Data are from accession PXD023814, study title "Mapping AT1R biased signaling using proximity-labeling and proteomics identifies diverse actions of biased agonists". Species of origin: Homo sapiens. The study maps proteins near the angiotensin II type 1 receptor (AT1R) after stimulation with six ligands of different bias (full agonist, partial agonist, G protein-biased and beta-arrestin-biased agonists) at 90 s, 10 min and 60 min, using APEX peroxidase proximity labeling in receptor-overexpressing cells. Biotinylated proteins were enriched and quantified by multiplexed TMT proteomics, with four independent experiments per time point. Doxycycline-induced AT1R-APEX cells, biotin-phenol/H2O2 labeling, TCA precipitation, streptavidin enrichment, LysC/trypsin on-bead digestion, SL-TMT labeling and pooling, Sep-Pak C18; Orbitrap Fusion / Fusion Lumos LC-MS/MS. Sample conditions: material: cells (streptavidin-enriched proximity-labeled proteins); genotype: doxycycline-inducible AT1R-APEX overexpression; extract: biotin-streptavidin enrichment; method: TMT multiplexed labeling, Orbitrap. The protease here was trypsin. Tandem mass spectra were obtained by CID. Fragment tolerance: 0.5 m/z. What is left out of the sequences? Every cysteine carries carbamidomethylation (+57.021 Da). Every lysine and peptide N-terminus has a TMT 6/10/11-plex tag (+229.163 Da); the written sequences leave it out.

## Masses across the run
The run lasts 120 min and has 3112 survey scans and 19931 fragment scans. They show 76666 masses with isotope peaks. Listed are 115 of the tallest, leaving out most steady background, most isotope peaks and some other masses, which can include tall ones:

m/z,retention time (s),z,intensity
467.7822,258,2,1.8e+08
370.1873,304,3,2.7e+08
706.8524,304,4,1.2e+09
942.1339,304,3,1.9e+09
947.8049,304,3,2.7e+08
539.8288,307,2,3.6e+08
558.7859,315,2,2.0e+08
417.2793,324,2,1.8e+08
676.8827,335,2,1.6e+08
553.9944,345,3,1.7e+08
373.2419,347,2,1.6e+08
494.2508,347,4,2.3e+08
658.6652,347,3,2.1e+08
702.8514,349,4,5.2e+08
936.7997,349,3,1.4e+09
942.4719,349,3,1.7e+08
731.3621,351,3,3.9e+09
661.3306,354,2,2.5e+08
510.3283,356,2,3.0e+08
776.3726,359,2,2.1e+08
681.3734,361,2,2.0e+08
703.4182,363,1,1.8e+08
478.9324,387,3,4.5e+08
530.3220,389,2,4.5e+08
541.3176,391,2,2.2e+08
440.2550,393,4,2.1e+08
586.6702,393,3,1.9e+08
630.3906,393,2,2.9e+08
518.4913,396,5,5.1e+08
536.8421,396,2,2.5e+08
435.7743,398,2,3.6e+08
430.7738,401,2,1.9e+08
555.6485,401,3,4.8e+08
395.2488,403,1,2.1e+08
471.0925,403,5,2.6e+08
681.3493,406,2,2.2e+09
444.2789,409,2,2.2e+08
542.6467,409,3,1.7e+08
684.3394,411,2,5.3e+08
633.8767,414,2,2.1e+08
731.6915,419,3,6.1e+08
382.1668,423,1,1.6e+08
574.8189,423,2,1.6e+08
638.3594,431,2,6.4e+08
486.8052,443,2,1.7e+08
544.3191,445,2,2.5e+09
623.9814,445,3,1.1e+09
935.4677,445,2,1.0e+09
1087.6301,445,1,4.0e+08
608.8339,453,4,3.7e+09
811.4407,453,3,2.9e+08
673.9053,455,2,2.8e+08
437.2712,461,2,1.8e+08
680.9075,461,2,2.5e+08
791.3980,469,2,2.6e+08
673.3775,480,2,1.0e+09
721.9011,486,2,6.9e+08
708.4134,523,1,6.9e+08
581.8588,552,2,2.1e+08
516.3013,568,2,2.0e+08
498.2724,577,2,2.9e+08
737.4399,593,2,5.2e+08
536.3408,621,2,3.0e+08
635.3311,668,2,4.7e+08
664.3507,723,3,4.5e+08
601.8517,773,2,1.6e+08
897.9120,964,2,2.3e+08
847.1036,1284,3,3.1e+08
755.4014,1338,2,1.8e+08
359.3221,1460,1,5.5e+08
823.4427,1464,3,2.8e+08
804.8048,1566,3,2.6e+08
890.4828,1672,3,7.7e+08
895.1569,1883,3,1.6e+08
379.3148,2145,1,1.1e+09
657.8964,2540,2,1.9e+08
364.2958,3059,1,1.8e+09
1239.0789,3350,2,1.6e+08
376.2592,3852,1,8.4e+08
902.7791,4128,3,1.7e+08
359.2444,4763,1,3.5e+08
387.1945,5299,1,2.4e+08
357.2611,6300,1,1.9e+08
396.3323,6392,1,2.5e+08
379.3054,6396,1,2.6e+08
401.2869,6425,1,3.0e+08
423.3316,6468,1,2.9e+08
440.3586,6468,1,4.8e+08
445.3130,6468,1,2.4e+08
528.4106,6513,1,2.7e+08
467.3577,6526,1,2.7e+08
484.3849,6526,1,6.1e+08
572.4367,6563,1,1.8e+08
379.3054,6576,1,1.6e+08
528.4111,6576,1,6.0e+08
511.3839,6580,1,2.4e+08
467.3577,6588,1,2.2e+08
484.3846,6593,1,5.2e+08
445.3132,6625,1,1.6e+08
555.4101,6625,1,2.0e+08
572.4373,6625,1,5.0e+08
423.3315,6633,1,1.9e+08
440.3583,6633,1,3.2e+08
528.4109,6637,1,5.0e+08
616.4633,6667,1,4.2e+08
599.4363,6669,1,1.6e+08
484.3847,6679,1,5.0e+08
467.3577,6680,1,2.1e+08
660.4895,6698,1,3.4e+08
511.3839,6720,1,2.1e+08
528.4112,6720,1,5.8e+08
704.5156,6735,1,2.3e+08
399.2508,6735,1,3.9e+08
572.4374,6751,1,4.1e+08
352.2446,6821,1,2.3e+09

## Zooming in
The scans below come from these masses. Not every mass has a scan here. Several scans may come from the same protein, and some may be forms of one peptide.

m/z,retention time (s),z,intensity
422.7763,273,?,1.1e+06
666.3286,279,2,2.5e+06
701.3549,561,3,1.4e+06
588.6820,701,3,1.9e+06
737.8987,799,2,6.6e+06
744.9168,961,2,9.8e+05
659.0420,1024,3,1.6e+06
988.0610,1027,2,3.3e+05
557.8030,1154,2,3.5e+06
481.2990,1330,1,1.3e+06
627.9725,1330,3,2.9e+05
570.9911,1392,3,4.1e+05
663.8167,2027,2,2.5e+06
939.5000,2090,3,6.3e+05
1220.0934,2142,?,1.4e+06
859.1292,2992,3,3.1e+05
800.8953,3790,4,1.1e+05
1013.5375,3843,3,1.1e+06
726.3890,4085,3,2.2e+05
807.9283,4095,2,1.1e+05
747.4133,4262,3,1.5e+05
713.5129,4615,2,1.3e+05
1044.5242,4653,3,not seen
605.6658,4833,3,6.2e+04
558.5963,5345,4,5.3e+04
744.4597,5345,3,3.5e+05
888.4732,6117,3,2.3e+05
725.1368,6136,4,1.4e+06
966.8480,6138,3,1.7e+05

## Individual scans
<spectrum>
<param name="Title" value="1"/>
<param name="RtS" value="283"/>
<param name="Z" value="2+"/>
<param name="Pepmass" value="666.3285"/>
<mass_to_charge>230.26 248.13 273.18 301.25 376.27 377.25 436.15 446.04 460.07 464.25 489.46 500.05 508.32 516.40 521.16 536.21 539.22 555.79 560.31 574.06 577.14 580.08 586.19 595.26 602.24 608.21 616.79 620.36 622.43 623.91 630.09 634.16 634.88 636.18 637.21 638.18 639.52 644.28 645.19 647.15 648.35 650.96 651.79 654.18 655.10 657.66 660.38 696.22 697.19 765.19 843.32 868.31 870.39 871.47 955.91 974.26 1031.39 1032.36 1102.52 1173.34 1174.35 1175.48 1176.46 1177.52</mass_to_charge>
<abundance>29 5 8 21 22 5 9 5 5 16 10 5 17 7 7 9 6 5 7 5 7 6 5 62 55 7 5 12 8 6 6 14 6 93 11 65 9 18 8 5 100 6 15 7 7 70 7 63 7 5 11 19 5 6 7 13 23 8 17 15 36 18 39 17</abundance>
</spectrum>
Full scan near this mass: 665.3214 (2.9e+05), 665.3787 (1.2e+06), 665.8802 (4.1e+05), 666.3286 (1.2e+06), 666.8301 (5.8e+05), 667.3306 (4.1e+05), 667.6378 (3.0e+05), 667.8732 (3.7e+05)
Ranked matches:
#1 AYGDCCK 0.98
Source protein: Disintegrin and metalloproteinase domain-containing protein 9 (ADAM9, Q13443)
Peak identities: 273.18: a1 | 301.25: b1 | 376.27: y1 | 377.25: y1 13C | 436.15: a2 | 464.25: b2 | 516.40: y6++ | 521.16: b3 | 536.21: y2 | 608.21: a4 | 636.18: b4 | 637.21: b4 13C | 657.66: prec-H2O++ | 696.22: y3 | 697.19: y3 13C | 868.31: y5 | 1031.39: y6 | 1032.36: y6 13C

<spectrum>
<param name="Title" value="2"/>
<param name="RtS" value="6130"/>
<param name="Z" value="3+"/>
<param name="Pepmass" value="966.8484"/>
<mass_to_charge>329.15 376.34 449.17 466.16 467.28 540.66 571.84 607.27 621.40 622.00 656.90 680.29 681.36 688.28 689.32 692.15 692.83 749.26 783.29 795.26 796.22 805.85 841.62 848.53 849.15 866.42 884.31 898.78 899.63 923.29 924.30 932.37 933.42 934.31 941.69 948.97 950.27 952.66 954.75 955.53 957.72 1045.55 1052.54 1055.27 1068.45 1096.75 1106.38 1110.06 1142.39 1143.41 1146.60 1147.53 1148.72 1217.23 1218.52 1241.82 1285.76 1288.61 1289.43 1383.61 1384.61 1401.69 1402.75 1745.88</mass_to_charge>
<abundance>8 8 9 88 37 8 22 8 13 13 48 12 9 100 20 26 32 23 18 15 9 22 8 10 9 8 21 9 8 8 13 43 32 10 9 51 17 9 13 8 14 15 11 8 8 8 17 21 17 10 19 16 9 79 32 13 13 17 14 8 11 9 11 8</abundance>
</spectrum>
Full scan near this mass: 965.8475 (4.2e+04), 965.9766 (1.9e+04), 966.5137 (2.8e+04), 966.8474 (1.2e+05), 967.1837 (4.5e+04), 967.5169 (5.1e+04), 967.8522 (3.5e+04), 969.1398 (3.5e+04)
Ranked matches:
#1 ETLDPIDEVAALIAATIHDVDHPGR via the M+1 peak 0.99
Source protein: High affinity cAMP-specific and IBMX-insensitive 3',5'-cyclic phosphodiesterase 8A (PDE8A, O60658)
Peak identities: 329.15: y3 | 449.17: y4-NH3 | 466.16: y4 | 467.28: y4 13C | 571.84: b8++ | 621.40: b9++ | 656.90: b10++ | 680.29: y6 | 688.28: b4 | 689.32: b4 13C | 795.26: y7 | 796.22: y7 13C | 805.85: b13++ | 932.37: y8 | 933.42: y8 13C | 1045.55: y9 | 1052.54: b18++ | 1096.75: y21-H2O++ | 1110.06: b19++ | 1142.39: b8 | 1143.41: b8 13C | 1146.60: y10 | 1147.53: y10 13C | 1288.61: y12 | 1289.43: y12 13C | 1383.61: b11 | 1384.61: y13-NH3 | 1401.69: y13

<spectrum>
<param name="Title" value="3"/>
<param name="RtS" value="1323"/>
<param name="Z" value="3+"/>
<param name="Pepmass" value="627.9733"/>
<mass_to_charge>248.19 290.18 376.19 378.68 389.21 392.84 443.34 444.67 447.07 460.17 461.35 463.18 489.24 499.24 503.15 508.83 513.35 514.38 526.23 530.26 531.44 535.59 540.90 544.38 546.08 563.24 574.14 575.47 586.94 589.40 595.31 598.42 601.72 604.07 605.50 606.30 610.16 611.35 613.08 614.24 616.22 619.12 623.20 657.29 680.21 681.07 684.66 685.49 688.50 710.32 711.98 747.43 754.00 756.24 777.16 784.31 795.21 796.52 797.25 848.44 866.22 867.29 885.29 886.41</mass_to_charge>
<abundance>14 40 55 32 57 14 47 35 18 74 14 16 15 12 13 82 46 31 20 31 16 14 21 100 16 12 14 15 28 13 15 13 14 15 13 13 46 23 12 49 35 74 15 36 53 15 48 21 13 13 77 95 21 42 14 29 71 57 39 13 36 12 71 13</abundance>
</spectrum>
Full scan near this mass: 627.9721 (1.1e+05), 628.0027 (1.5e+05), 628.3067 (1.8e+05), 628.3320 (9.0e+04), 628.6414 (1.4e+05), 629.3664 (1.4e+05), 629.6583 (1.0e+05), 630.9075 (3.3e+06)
Ranked matches:
#1 PGAAMVEMADGYAVDR 0.99
Source protein: Heterogeneous nuclear ribonucleoprotein L (HNRNPL, P14866)
Peak identities: 290.18: y2 | 389.21: y3 | 460.17: y4 | 461.35: y4 13C | 499.24: y9++ | 508.83: b8++ | 526.23: b4 | 544.38: b9++ | 601.72: b10++ | 613.08: y11++ | 623.20: y5 | 657.29: b5 | 680.21: y6 | 681.07: y6 13C | 711.98: b12++ | 747.43: b13++ | 756.24: b6 | 777.16: y7-H2O | 795.21: y7 | 797.25: b14++ | 866.22: y8 | 867.29: y8 13C | 885.29: b7 | 886.41: b7 13C

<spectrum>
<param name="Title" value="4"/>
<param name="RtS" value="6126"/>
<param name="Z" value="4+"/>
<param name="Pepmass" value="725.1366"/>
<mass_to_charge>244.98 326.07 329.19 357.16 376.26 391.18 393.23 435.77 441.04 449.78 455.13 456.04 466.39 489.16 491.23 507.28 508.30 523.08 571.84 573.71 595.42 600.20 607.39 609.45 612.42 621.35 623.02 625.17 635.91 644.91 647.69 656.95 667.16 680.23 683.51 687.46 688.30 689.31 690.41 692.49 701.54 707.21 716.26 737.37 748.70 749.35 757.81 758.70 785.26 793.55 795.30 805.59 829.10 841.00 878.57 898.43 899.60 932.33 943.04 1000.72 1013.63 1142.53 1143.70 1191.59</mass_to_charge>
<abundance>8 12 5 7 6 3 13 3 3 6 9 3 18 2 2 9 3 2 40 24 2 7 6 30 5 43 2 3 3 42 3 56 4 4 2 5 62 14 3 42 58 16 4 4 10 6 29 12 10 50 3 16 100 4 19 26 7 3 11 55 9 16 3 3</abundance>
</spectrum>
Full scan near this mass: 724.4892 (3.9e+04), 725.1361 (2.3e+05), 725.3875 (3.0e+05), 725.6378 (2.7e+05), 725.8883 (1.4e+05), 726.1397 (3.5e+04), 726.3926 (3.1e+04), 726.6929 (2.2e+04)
Ranked matches:
#1 ETLDPIDEVAALIAATIHDVDHPGR 0.99
Source protein: High affinity cAMP-specific and IBMX-insensitive 3',5'-cyclic phosphodiesterase 8A (PDE8A, O60658)
Peak identities: 329.19: y3 | 393.23: b5++ | 466.39: y4 | 507.28: b7++ | 571.84: b8++ | 573.71: y10++ | 609.45: y11++ | 621.35: b9++ | 644.91: y12++ | 656.95: b10++ | 680.23: y6 | 688.30: b4 | 689.31: b4 13C | 692.49: b11++ or y13-H2O++ | 701.54: y13++ | 748.70: b12++ or y14-H2O++ | 757.81: y14++ | 785.26: b5 | 793.55: y15++ | 795.30: y7 | 805.59: b13++ | 829.10: y16++ | 841.00: b14++ | 878.57: y17++ | 898.43: b6 | 899.60: b6 13C | 932.33: y8 | 943.04: y18++ | 1000.72: y19++ | 1013.63: b7 | 1142.53: b8 | 1143.70: b8 13C

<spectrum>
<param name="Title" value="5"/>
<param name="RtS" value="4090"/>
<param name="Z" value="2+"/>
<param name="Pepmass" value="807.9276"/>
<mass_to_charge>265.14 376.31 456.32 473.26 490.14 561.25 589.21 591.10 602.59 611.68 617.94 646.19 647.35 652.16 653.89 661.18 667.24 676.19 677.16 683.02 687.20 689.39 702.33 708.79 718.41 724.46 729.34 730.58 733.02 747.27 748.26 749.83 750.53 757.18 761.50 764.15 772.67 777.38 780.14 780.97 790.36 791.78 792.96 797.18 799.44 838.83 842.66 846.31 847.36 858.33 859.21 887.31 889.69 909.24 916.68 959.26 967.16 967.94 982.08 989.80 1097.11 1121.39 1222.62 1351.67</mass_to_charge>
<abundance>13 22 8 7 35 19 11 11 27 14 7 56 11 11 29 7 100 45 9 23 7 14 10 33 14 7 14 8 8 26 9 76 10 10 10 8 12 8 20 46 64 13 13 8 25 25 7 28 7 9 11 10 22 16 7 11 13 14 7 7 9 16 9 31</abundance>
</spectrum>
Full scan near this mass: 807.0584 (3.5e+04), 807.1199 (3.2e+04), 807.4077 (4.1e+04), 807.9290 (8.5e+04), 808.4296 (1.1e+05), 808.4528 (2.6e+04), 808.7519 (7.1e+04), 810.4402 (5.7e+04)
Ranked matches:
#1 LISSVEDFTEFV 0.90
Source protein: Tuberin (TSC2, P49815)
Peak identities: 265.14: y2 | 456.32: b2 | 729.34: b5 | 757.18: y6 | 858.33: b6

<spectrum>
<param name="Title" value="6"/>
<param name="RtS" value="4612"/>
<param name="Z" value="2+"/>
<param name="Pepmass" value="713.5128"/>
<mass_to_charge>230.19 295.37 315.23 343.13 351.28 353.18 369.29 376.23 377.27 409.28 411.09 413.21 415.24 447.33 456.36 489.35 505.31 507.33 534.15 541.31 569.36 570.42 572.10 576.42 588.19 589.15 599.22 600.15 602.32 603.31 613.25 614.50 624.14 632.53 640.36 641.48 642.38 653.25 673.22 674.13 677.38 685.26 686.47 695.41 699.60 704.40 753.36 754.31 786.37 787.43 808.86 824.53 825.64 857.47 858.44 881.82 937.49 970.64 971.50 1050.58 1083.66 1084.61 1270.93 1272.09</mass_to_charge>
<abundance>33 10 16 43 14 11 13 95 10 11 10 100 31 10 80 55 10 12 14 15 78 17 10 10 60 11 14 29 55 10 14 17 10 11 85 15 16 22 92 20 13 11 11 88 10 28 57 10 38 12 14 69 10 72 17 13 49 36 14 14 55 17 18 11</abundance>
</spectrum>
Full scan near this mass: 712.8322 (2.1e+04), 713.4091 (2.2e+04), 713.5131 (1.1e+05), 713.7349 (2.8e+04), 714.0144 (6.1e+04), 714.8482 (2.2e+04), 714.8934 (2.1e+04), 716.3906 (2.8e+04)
Ranked matches:
#1 ILIAIALIK 0.99
Source protein: Choline transporter-like protein 2 (SLC44A2, Q8IWA5)
Peak identities: 315.23: a1 | 343.13: b1 | 376.23: y1 | 377.27: y1 13C | 456.36: b2 | 489.35: y2 | 541.31: a3 | 569.36: b3 | 570.42: b3 13C | 602.32: y3 | 603.31: y3 13C | 640.36: b4 | 641.48: b4 13C | 673.22: y4 | 674.13: y4 13C | 704.40: prec-H2O++ | 753.36: b5 | 754.31: b5 13C | 786.37: y5 | 787.43: y5 13C | 824.53: b6 | 825.64: b6 13C | 857.47: y6 | 858.44: y6 13C | 937.49: b7 | 970.64: y7 | 971.50: y7 13C | 1050.58: b8 | 1083.66: y8 | 1084.61: y8 13C

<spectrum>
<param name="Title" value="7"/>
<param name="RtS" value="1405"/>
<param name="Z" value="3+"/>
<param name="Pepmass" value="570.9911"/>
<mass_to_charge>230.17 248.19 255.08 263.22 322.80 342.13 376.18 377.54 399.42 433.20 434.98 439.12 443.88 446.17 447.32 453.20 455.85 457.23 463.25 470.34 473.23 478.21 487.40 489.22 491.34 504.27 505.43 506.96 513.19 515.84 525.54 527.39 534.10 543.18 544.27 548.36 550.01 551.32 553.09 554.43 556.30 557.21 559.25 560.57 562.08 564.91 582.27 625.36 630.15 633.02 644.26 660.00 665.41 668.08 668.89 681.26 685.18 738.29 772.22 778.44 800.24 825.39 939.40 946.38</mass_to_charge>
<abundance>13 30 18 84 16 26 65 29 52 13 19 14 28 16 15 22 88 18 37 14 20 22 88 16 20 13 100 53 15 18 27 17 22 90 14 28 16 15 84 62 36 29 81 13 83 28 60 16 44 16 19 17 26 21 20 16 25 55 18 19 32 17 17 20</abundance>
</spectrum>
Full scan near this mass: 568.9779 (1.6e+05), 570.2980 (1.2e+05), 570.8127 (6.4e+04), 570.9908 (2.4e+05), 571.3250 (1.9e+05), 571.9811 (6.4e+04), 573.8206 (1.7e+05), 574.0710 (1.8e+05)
Ranked matches: unidentified

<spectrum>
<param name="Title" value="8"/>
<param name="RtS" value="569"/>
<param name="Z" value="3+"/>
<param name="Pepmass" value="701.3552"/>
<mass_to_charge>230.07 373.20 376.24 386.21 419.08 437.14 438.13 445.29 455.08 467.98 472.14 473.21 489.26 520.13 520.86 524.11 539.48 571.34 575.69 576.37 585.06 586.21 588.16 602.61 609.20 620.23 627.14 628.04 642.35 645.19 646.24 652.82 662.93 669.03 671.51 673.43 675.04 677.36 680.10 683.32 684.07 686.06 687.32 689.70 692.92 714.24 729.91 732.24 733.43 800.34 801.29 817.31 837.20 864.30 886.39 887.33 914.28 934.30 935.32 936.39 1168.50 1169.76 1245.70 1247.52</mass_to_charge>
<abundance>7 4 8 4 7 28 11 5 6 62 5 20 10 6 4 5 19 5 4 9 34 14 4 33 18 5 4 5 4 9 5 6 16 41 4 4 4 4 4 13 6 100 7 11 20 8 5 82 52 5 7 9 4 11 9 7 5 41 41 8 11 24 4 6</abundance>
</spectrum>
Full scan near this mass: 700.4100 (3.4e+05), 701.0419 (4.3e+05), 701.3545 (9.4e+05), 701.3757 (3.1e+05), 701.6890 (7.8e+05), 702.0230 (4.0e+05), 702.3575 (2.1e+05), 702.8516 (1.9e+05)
Ranked matches:
#1 SLGSASPGPGQPPLSS[Phospho]PTR 0.75
#2 SLGSASPGPGQPPLS[Phospho]SPTR 0.20
The doubt is over which residue is modified.
Source protein: Palmitoyltransferase ZDHHC5 (ZDHHC5, Q9C0B5)
Peak identities (top candidate): 373.20: y3 | 467.98: y8++ | 520.86: b10++ | 575.69: b11-H2O++ | 585.06: b11++ | 588.16: y12-H3PO4++ | 609.20: y5-H2O or y11++ | 627.14: y5 | 642.35: y6-H3PO4 | 645.19: b5 | 669.03: prec-H3PO4+++ | 686.06: y13++ | 714.24: b6-H2O | 732.24: b6 | 837.20: y7 | 886.39: b8 | 934.30: y8 | 1168.50: b11 | 1247.52: b12-H2O

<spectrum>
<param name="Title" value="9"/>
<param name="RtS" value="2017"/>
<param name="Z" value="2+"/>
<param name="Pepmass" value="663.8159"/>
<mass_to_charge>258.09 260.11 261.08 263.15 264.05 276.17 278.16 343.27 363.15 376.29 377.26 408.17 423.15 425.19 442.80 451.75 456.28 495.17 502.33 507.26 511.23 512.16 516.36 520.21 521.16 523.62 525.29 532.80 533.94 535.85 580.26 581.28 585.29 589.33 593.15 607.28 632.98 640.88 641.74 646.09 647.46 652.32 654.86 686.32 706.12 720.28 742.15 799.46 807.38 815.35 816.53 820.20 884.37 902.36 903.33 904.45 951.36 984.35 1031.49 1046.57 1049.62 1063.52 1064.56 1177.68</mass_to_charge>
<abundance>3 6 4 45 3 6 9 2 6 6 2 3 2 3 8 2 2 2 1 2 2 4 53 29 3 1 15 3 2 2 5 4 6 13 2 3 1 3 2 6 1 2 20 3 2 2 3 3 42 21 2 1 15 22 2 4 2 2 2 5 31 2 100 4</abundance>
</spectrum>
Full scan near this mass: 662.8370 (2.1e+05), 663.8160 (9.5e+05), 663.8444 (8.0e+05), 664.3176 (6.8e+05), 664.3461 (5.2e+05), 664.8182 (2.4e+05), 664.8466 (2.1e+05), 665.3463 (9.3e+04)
Ranked matches:
#1 IFDDSPCPF 0.99
Source protein: Choline transporter-like protein 2 (SLC44A2, Q8IWA5)
Peak identities: 263.15: y2 | 343.27: b1 | 520.21: y4 | 521.16: y4 13C | 589.33: y5-H2O | 607.28: y5 | 654.86: prec-H2O++ | 720.28: b4 | 807.38: b5 | 904.45: b6 | 1046.57: b7-H2O | 1064.56: b7

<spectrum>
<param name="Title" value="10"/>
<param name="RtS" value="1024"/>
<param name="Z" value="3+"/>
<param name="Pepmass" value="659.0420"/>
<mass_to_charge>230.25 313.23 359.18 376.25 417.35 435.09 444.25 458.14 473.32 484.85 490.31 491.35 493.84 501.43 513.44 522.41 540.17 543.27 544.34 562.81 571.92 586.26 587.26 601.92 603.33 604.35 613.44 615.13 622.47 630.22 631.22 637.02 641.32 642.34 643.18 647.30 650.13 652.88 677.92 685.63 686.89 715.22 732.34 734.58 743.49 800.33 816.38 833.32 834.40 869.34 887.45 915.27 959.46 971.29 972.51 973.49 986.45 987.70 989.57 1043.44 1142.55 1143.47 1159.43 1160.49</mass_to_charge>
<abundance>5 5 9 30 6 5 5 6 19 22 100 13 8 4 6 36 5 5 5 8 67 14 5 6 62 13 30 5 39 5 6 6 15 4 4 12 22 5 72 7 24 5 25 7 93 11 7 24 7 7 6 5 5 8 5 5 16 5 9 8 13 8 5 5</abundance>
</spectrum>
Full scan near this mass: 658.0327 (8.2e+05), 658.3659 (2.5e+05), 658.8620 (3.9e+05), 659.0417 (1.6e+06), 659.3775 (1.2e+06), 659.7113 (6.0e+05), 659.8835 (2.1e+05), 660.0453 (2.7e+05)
Ranked matches:
#1 EPSSLGSVGVTEINK 0.99
Source protein: Uncharacterized protein C1orf226 (C1orf226, A1L170)
Peak identities: 359.18: b1 | 376.25: y1 | 417.35: y5++ | 444.25: b7++ | 473.32: y2-NH3 | 484.85: b8-H2O++ | 490.31: y2 | 491.35: y2 13C | 493.84: b8++ | 522.41: b9++ | 543.27: b3 | 562.81: b10-H2O++ | 571.92: b10++ | 586.26: y3-NH3 | 587.26: y3-NH3 13C | 603.33: y3 | 604.35: y3 13C | 613.44: b11-H2O++ | 622.47: b11++ | 630.22: b4 | 677.92: b12-H2O++ | 686.89: b12++ | 732.34: y4 | 743.49: b13++ | 800.33: b6 or b14++ | 816.38: y5-NH3 | 833.32: y5 | 834.40: y5 13C | 869.34: b7-H2O | 887.45: b7 | 986.45: b8 | 989.57: y7 | 1043.44: b9 | 1142.55: b10 | 1143.47: b10 13C

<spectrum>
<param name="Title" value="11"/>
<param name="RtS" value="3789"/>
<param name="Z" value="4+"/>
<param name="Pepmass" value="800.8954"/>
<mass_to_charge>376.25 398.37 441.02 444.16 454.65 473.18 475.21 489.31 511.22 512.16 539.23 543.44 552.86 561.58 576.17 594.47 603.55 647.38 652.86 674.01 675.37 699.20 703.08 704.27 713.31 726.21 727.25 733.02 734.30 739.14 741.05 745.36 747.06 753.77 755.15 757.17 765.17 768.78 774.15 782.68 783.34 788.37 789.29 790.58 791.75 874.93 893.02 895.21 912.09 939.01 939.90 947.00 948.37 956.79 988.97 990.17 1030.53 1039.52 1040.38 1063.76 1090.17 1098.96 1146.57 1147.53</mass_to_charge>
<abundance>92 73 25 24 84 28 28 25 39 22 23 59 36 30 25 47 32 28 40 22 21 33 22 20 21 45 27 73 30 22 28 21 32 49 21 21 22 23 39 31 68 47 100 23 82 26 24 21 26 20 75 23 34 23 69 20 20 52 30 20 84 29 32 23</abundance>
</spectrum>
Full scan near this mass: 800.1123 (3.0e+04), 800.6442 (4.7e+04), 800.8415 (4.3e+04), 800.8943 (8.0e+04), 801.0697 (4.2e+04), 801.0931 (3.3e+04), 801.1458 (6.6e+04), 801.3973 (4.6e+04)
Ranked matches:
#1 TIVHDLLTTVEELCDQNEFHGSQER via the M+1 peak 0.99
Source protein: Tuberin (TSC2, P49815)
Peak identities: 398.37: b5++ | 444.16: b2 | 511.22: b7++ | 543.44: b3 | 576.17: y5 | 674.01: y11++ | 713.31: y6 | 753.77: y12++ | 874.93: y14++ | 988.97: y16++ | 1039.52: y17++ | 1090.17: y18++ | 1146.57: y19++

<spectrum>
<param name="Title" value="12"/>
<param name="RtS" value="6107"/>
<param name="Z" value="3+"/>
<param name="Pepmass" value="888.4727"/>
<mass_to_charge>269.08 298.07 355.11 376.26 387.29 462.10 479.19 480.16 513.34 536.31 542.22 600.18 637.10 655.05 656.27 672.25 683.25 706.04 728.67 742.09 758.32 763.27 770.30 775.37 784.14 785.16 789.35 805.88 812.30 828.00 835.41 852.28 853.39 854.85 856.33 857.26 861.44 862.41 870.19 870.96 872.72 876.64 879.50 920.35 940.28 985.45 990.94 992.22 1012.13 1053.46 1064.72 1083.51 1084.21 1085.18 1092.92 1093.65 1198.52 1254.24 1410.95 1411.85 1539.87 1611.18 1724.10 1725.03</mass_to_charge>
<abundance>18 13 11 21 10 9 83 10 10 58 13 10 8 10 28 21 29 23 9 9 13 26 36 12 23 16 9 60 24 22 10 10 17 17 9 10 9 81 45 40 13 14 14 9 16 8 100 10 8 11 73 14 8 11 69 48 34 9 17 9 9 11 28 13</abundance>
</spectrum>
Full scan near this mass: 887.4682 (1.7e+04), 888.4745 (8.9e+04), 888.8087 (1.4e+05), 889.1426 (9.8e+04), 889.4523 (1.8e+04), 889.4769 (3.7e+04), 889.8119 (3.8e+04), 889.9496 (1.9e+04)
Ranked matches:
#1 GLIDGVVEADLVEALQEFGPISY 0.99
Source protein: Heterogeneous nuclear ribonucleoprotein L (HNRNPL, P14866)
Peak identities: 269.08: y2 | 479.19: y4 | 480.16: y4 13C | 513.34: b3 | 536.31: y5 | 656.27: b11++ | 683.25: y6 | 706.04: b12++ | 770.30: b13++ | 805.88: b14++ | 812.30: y7 | 853.39: b15-H2O++ | 862.41: b15++ | 940.28: y8 | 990.94: b17++ | 1053.46: y9 | 1064.72: b18++ | 1083.51: b9 | 1084.21: b19-H2O++ | 1092.92: b19++ | 1198.52: b10 or b21++ | 1539.87: b13 | 1724.10: b15 | 1725.03: b15 13C

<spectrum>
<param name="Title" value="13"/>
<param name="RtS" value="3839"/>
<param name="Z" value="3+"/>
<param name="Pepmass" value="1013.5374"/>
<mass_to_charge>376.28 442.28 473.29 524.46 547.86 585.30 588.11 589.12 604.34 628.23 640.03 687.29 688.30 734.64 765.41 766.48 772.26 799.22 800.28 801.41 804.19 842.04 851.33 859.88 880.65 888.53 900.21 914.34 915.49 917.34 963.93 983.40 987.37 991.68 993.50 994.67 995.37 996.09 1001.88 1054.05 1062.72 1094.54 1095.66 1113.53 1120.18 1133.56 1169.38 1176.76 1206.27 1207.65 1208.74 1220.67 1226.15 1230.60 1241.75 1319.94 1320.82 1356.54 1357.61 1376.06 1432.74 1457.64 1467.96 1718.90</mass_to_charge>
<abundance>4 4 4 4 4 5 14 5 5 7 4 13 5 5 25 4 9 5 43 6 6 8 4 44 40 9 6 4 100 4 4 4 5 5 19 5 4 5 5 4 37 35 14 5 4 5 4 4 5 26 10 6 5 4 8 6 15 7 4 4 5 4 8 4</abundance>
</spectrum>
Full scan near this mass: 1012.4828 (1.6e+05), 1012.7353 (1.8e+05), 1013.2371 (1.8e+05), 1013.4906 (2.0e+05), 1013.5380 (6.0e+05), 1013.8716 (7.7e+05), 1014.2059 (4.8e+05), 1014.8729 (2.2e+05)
Ranked matches:
#1 NEDVIDPTQDTNFLLTIDHNLIIR 0.99
Source protein: Netrin receptor UNC5B (UNC5B, Q8IZJ1)
Peak identities: 473.29: b2 | 547.86: y9++ | 588.11: b3 | 589.12: b3 13C | 604.34: y10++ | 628.23: y5 | 687.29: b4 | 688.30: b4 13C | 734.64: y12++ | 765.41: y6 | 766.48: y6 13C | 772.26: a5 | 800.28: b5 | 801.41: b5 13C | 842.04: y14++ | 859.88: b13++ | 880.65: y7 | 915.49: b6 | 993.50: y8 | 994.67: y8 13C | 995.37: b7-NH3 | 1062.72: y18++ | 1094.54: y9 | 1095.66: y9 13C | 1113.53: b8 | 1120.18: y19++ | 1176.76: y20++ | 1206.27: b19++ | 1207.65: y10 | 1208.74: y10 13C | 1226.15: y21++ | 1241.75: b9 | 1320.82: y11 | 1356.54: b10 | 1357.61: b10 13C | 1376.06: b22++ | 1432.74: b23++ | 1457.64: b11 | 1467.96: y12 | 1718.90: b13

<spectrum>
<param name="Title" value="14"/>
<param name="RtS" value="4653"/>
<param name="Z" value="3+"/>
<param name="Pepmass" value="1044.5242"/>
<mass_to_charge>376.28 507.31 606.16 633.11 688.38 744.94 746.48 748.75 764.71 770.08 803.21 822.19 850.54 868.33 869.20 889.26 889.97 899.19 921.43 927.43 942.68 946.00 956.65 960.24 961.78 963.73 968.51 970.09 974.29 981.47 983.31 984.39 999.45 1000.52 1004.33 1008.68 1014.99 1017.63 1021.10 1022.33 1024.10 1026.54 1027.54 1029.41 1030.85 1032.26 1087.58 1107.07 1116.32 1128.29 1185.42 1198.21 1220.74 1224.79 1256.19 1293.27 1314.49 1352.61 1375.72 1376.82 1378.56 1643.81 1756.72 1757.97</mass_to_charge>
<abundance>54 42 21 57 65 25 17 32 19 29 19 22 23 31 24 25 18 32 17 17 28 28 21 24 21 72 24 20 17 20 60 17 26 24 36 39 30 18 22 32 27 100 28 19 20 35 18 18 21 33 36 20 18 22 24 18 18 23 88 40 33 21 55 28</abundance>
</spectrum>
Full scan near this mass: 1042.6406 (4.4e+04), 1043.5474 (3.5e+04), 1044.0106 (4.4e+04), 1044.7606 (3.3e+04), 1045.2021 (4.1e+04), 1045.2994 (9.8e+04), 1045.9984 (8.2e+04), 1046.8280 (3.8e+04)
Ranked matches:
#1 VFQTYDPEDN[Deamidated]GFIPDSLLEDVMK 0.85
#2 anything else 0.15
Source protein: Ubiquitin carboxyl-terminal hydrolase MINDY-3 (MINDY3, Q9H8M7)
Peak identities: 376.28: y1 | 507.31: y2 | 606.16: y3 | 688.38: y10++ or b4-NH3 | 744.94: y11++ | 748.75: b11++ | 822.19: b12++ | 850.54: y5 | 868.33: b5 | 927.43: b14++ | 961.78: y15++ | 963.73: y6 | 983.31: b6 | 984.39: b6 13C | 1017.63: y16-H2O++ | 1026.54: y16++ | 1375.72: y10 | 1376.82: y10 13C | 1378.56: b22++ | 1643.81: b12 | 1756.72: b13

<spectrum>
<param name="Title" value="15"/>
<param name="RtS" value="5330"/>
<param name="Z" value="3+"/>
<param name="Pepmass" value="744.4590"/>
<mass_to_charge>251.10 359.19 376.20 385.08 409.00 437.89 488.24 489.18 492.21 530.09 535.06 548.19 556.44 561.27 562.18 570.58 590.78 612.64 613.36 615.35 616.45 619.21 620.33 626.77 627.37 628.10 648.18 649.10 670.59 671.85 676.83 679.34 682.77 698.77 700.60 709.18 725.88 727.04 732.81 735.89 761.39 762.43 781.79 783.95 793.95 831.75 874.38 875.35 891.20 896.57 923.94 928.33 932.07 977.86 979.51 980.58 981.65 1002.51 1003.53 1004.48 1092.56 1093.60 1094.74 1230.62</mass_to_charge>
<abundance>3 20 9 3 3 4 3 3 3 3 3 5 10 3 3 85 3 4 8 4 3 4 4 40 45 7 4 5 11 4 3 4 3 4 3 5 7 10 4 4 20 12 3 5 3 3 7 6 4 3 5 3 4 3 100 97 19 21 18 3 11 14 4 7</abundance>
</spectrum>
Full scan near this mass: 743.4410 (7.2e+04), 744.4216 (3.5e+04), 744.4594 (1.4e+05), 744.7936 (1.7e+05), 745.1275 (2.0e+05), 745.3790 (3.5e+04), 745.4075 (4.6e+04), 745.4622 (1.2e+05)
Ranked matches:
#1 AYALLLQHLPVLVWLPR 0.99
Source protein: Solute carrier family 26 member 6 (SLC26A6, Q9BXS9)
Peak identities: 385.08: y3 | 570.58: b8++ | 615.35: y10++ | 620.33: a4 | 627.37: b9++ | 679.34: y11++ | 727.04: y12-H2O++ | 735.89: y12++ | 761.39: b5 | 762.43: b5 13C | 874.38: b6 | 923.94: b14++ | 979.51: y8 | 1002.51: b7 | 1092.56: y9

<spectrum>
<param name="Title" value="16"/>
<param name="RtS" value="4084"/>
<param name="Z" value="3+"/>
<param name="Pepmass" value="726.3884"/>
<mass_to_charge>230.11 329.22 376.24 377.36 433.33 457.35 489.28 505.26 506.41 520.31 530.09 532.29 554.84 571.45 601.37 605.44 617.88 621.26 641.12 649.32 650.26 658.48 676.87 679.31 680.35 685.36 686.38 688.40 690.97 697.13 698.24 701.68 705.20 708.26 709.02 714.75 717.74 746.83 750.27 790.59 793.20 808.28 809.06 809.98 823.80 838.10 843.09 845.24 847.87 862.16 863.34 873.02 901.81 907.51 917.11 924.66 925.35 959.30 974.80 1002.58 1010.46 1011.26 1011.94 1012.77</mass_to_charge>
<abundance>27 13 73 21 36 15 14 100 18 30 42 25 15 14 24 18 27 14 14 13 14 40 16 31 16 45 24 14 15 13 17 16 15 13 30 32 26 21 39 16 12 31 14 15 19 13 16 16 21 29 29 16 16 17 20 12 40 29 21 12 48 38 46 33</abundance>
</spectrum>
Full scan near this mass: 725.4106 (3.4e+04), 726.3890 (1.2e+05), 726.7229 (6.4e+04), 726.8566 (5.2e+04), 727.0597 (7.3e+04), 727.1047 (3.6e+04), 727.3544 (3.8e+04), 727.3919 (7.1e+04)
Ranked matches:
#1 VQYLEQEVEEFVGK plus a sodium ion in place of a proton (+21.982 Da), site not determined 0.90
Source protein: BAG family molecular chaperone regulator 4 (BAG4, O95429)
Peak identities: 329.22: b1 | 376.24: y1 | 377.36: y1 13C | 433.33: y2 | 530.09: y7++ | 532.29: y3 | 658.48: y9++ | 679.31: y4 | 680.35: y4 13C | 685.36: b9++ | 750.27: b10++ | 808.28: y5 | 873.02: b12++ | 925.35: y13++ | 959.30: y6

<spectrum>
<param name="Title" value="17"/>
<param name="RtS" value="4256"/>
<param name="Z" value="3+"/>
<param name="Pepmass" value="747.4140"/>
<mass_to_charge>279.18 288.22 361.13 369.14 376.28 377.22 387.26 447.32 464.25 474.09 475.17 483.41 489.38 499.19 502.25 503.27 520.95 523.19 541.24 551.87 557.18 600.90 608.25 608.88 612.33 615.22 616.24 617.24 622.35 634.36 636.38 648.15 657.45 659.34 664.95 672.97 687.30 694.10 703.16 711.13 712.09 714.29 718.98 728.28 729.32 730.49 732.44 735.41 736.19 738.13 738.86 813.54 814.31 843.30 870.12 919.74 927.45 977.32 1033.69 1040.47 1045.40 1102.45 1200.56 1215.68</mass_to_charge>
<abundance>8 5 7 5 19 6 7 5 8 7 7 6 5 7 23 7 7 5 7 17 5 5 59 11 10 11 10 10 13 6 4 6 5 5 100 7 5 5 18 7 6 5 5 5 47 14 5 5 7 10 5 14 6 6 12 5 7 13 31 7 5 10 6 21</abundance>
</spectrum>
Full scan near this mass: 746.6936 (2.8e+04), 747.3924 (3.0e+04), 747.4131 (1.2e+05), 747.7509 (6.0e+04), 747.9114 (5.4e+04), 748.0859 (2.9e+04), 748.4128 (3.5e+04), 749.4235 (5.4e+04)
Ranked matches:
#1 APTISDLLNDQDLLDVIR 0.90
Source protein: Ectodysplasin-A receptor-associated adapter protein (EDARADD, Q8WWZ3)
Peak identities: 288.22: y2 | 387.26: y3 | 464.25: b7++ | 499.19: b3 | 502.25: y4 | 503.27: y4 13C | 600.90: y10++ | 612.33: b4 | 615.22: y5 | 657.45: y11++ | 813.54: b13++ | 870.12: b14++ | 977.32: b16++ | 1033.69: b17++ | 1040.47: b8 | 1200.56: y10

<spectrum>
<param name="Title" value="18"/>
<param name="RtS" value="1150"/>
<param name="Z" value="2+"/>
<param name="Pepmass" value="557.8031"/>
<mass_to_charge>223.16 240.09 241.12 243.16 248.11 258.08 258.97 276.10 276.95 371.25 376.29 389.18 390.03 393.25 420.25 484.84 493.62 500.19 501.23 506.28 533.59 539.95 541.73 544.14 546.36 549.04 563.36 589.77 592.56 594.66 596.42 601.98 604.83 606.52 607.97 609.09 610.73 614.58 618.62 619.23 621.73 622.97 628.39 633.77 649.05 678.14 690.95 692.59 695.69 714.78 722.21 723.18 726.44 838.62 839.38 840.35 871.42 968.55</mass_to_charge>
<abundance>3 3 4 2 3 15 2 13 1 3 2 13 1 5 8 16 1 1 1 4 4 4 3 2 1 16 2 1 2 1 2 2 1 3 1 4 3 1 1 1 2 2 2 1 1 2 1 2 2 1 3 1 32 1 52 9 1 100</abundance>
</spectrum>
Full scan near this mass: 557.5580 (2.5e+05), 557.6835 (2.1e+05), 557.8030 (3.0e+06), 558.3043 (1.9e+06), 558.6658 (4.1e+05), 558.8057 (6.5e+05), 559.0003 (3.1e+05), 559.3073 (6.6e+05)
Ranked matches:
#1 YLGYLEQ 0.99
Source protein: Alpha-S1-casein (CSN1S1, P02662, Bos taurus), a common contaminant
Peak identities: 258.08: y2-H2O | 276.10: y2 | 371.25: y3-H2O | 389.18: y3 | 390.03: y3 13C | 393.25: b1 | 506.28: b2 | 549.04: prec-H2O++ | 722.21: y6 | 723.18: y6 13C | 726.44: b4 | 839.38: b5 | 840.35: b5 13C | 968.55: b6

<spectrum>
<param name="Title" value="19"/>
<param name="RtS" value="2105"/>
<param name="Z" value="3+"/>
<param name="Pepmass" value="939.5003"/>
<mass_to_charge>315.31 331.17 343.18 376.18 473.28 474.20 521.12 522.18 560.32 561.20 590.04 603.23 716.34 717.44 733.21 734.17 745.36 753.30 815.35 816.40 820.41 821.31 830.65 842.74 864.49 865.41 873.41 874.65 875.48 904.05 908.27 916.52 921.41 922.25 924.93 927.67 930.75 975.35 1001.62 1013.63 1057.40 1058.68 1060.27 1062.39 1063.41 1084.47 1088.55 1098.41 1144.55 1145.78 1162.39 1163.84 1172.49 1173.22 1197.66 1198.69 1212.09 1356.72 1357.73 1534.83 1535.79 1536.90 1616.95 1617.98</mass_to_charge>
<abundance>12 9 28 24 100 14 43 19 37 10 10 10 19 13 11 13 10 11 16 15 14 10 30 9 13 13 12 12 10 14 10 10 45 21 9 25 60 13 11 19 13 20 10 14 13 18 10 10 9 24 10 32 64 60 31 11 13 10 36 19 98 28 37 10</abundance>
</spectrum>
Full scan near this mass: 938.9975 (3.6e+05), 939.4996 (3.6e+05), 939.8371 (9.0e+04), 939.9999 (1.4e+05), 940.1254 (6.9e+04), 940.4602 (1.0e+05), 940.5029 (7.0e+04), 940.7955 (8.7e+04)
Ranked matches:
#1 TPGLSQSLALSSDEILDDGQSPK 0.90
Source protein: Isoform 3 of Neurabin-1 (PPP1R9A, Q9ULJ8-3) (or a close relative)
Peak identities: 331.17: b1 | 376.18: y1 | 473.28: y2 | 474.20: y2 13C | 560.32: y3 | 561.20: y3 13C | 745.36: y5 | 921.41: b16++ | 975.35: y7 | 1013.63: b8 | 1084.47: b9 | 1088.55: y8 | 1163.84: b21-H2O++ | 1172.49: b21++ | 1197.66: b10 | 1198.69: b10 13C | 1212.09: b22-H2O++

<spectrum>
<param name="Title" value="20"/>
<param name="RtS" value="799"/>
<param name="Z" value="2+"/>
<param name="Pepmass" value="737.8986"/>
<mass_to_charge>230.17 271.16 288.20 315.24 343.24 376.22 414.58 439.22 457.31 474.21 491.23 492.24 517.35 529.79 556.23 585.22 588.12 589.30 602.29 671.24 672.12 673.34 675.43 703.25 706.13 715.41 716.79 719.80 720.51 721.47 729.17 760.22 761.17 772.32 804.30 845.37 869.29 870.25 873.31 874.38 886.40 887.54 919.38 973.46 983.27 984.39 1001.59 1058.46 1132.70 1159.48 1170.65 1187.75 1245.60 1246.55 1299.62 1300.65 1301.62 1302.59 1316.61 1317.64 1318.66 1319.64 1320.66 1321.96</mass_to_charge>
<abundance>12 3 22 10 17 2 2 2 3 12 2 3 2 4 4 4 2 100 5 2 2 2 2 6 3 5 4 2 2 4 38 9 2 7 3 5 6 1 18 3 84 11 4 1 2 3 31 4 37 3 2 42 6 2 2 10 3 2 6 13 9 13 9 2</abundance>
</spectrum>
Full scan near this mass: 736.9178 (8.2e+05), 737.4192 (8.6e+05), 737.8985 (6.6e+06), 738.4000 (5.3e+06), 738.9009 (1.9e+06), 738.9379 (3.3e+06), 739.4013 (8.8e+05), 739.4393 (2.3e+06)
Ranked matches:
#1 IMDNGIQGELR 0.99
Source protein: Palmitoyltransferase ZDHHC5 (ZDHHC5, Q9C0B5)
Peak identities: 271.16: y2-NH3 | 288.20: y2 | 315.24: a1 | 343.24: b1 | 474.21: y4 or b2 | 585.22: y5-NH3 | 589.30: b3 | 602.29: y5 | 703.25: b4 | 715.41: y6 | 729.17: prec-H2O++ | 760.22: b5 | 761.17: b5 13C | 772.32: y7 | 845.37: a6 | 869.29: y8-NH3 | 870.25: y8-NH3 13C | 873.31: b6 | 874.38: b6 13C | 886.40: y8 | 887.54: y8 13C | 1001.59: y9 or b7 | 1058.46: b8 | 1132.70: y10 | 1159.48: a9 | 1170.65: b9-NH3 | 1187.75: b9 | 1300.65: b10 | 1301.62: b10 13C

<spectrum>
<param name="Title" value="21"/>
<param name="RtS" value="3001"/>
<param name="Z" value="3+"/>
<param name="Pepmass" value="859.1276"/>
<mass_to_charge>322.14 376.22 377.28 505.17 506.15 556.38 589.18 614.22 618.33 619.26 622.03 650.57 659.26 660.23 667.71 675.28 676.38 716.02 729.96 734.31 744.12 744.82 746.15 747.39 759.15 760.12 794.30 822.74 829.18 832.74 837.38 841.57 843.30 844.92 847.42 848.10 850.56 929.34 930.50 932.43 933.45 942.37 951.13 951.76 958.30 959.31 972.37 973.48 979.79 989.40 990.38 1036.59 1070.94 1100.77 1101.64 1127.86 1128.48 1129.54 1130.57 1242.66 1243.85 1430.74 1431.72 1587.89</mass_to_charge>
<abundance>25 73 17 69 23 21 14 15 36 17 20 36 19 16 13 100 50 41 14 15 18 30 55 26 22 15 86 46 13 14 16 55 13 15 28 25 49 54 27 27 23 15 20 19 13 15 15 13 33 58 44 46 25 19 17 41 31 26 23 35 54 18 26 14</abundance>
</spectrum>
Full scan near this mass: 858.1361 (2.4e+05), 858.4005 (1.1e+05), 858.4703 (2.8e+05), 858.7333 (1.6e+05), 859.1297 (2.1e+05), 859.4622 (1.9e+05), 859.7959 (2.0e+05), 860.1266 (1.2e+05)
Ranked matches:
#1 DEDGLGISIIGMGVGADAGLEK 0.99
Source protein: Isoform 3 of Neurabin-1 (PPP1R9A, Q9ULJ8-3) (or a close relative)
Peak identities: 376.22: y1 | 377.28: y1 13C | 505.17: y2 | 506.15: y2 13C | 589.18: b3 | 618.33: y3 | 619.26: y3 13C | 650.57: b11++ | 667.71: y12++ | 675.28: y4 | 676.38: y4 13C | 716.02: b12++ | 744.82: b13++ | 746.15: y5 | 759.15: b5 | 794.30: b14++ | 822.74: b15++ | 843.30: y6-H2O | 929.34: b7 | 930.50: b7 13C | 932.43: y7 | 951.13: b18++ | 972.37: y8-NH3 | 979.79: b19++ | 989.40: y8 | 990.38: y8 13C | 1100.77: b21++ | 1128.48: y10-NH3 | 1242.66: b10 | 1430.74: b12

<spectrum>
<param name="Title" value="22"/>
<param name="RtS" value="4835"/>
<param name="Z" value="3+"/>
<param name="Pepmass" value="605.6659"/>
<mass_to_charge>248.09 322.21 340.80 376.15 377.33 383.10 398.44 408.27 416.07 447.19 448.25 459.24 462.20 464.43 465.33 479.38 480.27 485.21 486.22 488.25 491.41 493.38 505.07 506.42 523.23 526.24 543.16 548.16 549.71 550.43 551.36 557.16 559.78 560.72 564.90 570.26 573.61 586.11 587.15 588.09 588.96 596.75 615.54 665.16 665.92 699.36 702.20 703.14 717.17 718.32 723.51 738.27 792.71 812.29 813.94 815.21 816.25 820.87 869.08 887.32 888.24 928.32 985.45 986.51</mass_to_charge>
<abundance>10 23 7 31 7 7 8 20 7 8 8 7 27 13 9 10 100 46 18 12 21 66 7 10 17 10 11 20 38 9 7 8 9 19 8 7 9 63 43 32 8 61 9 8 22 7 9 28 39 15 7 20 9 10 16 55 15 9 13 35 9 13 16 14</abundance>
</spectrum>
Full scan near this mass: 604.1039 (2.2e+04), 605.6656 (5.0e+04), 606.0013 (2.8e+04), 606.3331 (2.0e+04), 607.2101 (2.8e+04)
Ranked matches:
#1 WNTALIGLMTYFR 0.99
Source protein: Pre-mRNA-processing-splicing factor 8 (PRPF8, Q6P2Q9)
Peak identities: 322.21: y2 | 416.07: b1 | 485.21: y3 | 486.22: y3 13C | 493.38: b7++ | 549.71: b8++ | 557.16: y9++ | 586.11: y4 | 615.54: b9++ | 665.92: b10++ | 699.36: y5-H2O | 702.20: b4 | 717.17: y5 | 718.32: y5 13C | 815.21: b5 | 816.25: b5 13C | 820.87: b12++ | 887.32: y7 | 888.24: y7 13C | 928.32: b6 | 985.45: b7

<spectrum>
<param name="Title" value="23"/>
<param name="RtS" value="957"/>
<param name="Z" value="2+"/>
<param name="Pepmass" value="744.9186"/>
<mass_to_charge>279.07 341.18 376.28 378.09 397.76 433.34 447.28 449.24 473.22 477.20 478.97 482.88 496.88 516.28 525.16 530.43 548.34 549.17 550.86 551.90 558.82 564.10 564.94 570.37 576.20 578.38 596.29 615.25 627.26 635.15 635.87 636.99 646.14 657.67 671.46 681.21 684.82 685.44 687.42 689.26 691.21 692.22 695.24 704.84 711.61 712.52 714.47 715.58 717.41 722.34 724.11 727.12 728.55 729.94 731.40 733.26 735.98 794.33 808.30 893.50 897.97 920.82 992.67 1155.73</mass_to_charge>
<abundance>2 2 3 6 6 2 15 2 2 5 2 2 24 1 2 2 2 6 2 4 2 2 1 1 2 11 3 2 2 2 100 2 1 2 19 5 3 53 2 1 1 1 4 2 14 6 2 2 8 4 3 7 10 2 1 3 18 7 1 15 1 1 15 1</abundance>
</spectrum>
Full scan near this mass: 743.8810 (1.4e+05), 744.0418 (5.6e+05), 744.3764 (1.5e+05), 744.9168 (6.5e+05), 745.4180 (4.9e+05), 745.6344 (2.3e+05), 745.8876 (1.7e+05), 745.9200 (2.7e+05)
Ranked matches:
#1 GTHGVIVVYDVT 0.99
Source protein: Ras-related protein Rab-35 (RAB35, Q15286)
Peak identities: 447.28: b7++ | 496.88: y4 or b8++ | 578.38: b9++ | 596.29: y5 | 635.87: b10++ | 681.21: b5 | 685.44: b11++ | 695.24: y6 | 735.98: prec-H2O++ | 794.33: b6 | 893.50: b7 | 992.67: b8

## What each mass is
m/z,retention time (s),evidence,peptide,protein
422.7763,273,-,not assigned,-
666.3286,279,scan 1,AYGDCCK,ADAM9
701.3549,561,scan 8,SLGSASPGPGQPPLSS[Phospho]PTR (site uncertain),ZDHHC5
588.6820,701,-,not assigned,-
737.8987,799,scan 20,IMDNGIQGELR,ZDHHC5
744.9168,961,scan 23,GTHGVIVVYDVT,RAB35
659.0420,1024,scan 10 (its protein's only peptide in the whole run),EPSSLGSVGVTEINK,C1orf226 (rests on one peptide)
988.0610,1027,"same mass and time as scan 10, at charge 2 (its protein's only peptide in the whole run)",EPSSLGSVGVTEINK,C1orf226 (rests on one peptide)
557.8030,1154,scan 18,YLGYLEQ,"CSN1S1 of Bos taurus, a contaminant"
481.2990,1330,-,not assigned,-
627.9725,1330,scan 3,PGAAMVEMADGYAVDR,HNRNPL
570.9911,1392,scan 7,not assigned,-
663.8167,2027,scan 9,IFDDSPCPF,SLC44A2
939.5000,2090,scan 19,TPGLSQSLALSSDEILDDGQSPK,PPP1R9A (or a close relative)
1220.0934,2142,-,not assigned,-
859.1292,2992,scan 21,DEDGLGISIIGMGVGADAGLEK,PPP1R9A (or a close relative)
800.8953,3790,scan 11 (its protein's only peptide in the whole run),TIVHDLLTTVEELCDQNEFHGSQER via the M+1 peak,TSC2 (rests on one peptide)
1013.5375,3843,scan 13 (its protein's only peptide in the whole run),NEDVIDPTQDTNFLLTIDHNLIIR,UNC5B (rests on one peptide)
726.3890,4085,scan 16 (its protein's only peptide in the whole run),VQYLEQEVEEFVGK + a sodium ion in place of a proton (+21.982 Da) (site open),BAG4 (rests on one peptide)
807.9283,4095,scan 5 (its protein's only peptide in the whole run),LISSVEDFTEFV,TSC2 (rests on one peptide)
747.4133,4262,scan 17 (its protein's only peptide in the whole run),APTISDLLNDQDLLDVIR,EDARADD (rests on one peptide)
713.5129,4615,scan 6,ILIAIALIK,SLC44A2
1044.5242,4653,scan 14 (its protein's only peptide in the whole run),VFQTYDPEDN[Deamidated]GFIPDSLLEDVMK,MINDY3 (rests on one peptide)
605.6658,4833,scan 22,WNTALIGLMTYFR,PRPF8
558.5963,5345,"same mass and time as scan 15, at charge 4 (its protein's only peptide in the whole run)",AYALLLQHLPVLVWLPR,SLC26A6 (rests on one peptide)
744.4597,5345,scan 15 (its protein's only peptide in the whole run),AYALLLQHLPVLVWLPR,SLC26A6 (rests on one peptide)
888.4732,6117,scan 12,GLIDGVVEADLVEALQEFGPISY,HNRNPL
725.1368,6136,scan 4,ETLDPIDEVAALIAATIHDVDHPGR,PDE8A
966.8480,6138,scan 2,ETLDPIDEVAALIAATIHDVDHPGR via the M+1 peak,PDE8A

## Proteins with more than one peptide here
- Scans 3 and 12: 2 peptides of Heterogeneous nuclear ribonucleoprotein L (HNRNPL, P14866). These scans cover residues 108-130 and 419-434 of its 589 residues.
- Scans 5 and 11: 2 peptides of Tuberin (TSC2, P49815). These scans cover residues 382-406 and 1796-1807 of its 1807 residues.
- Scans 6 and 9: 2 peptides of Choline transporter-like protein 2 (SLC44A2, Q8IWA5). These scans cover residues 340-348 and 395-403 of its 706 residues.
- Scans 8 and 20: 2 peptides of Palmitoyltransferase ZDHHC5 (ZDHHC5, Q9C0B5). These scans cover residues 282-292 and 679-697 of its 715 residues.
- Scans 19 and 21: 2 peptides of Isoform 3 of Neurabin-1 (PPP1R9A, Q9ULJ8-3). These scans cover residues 510-531 and 1230-1252 of its 1374 residues. Each could also come from a close relative.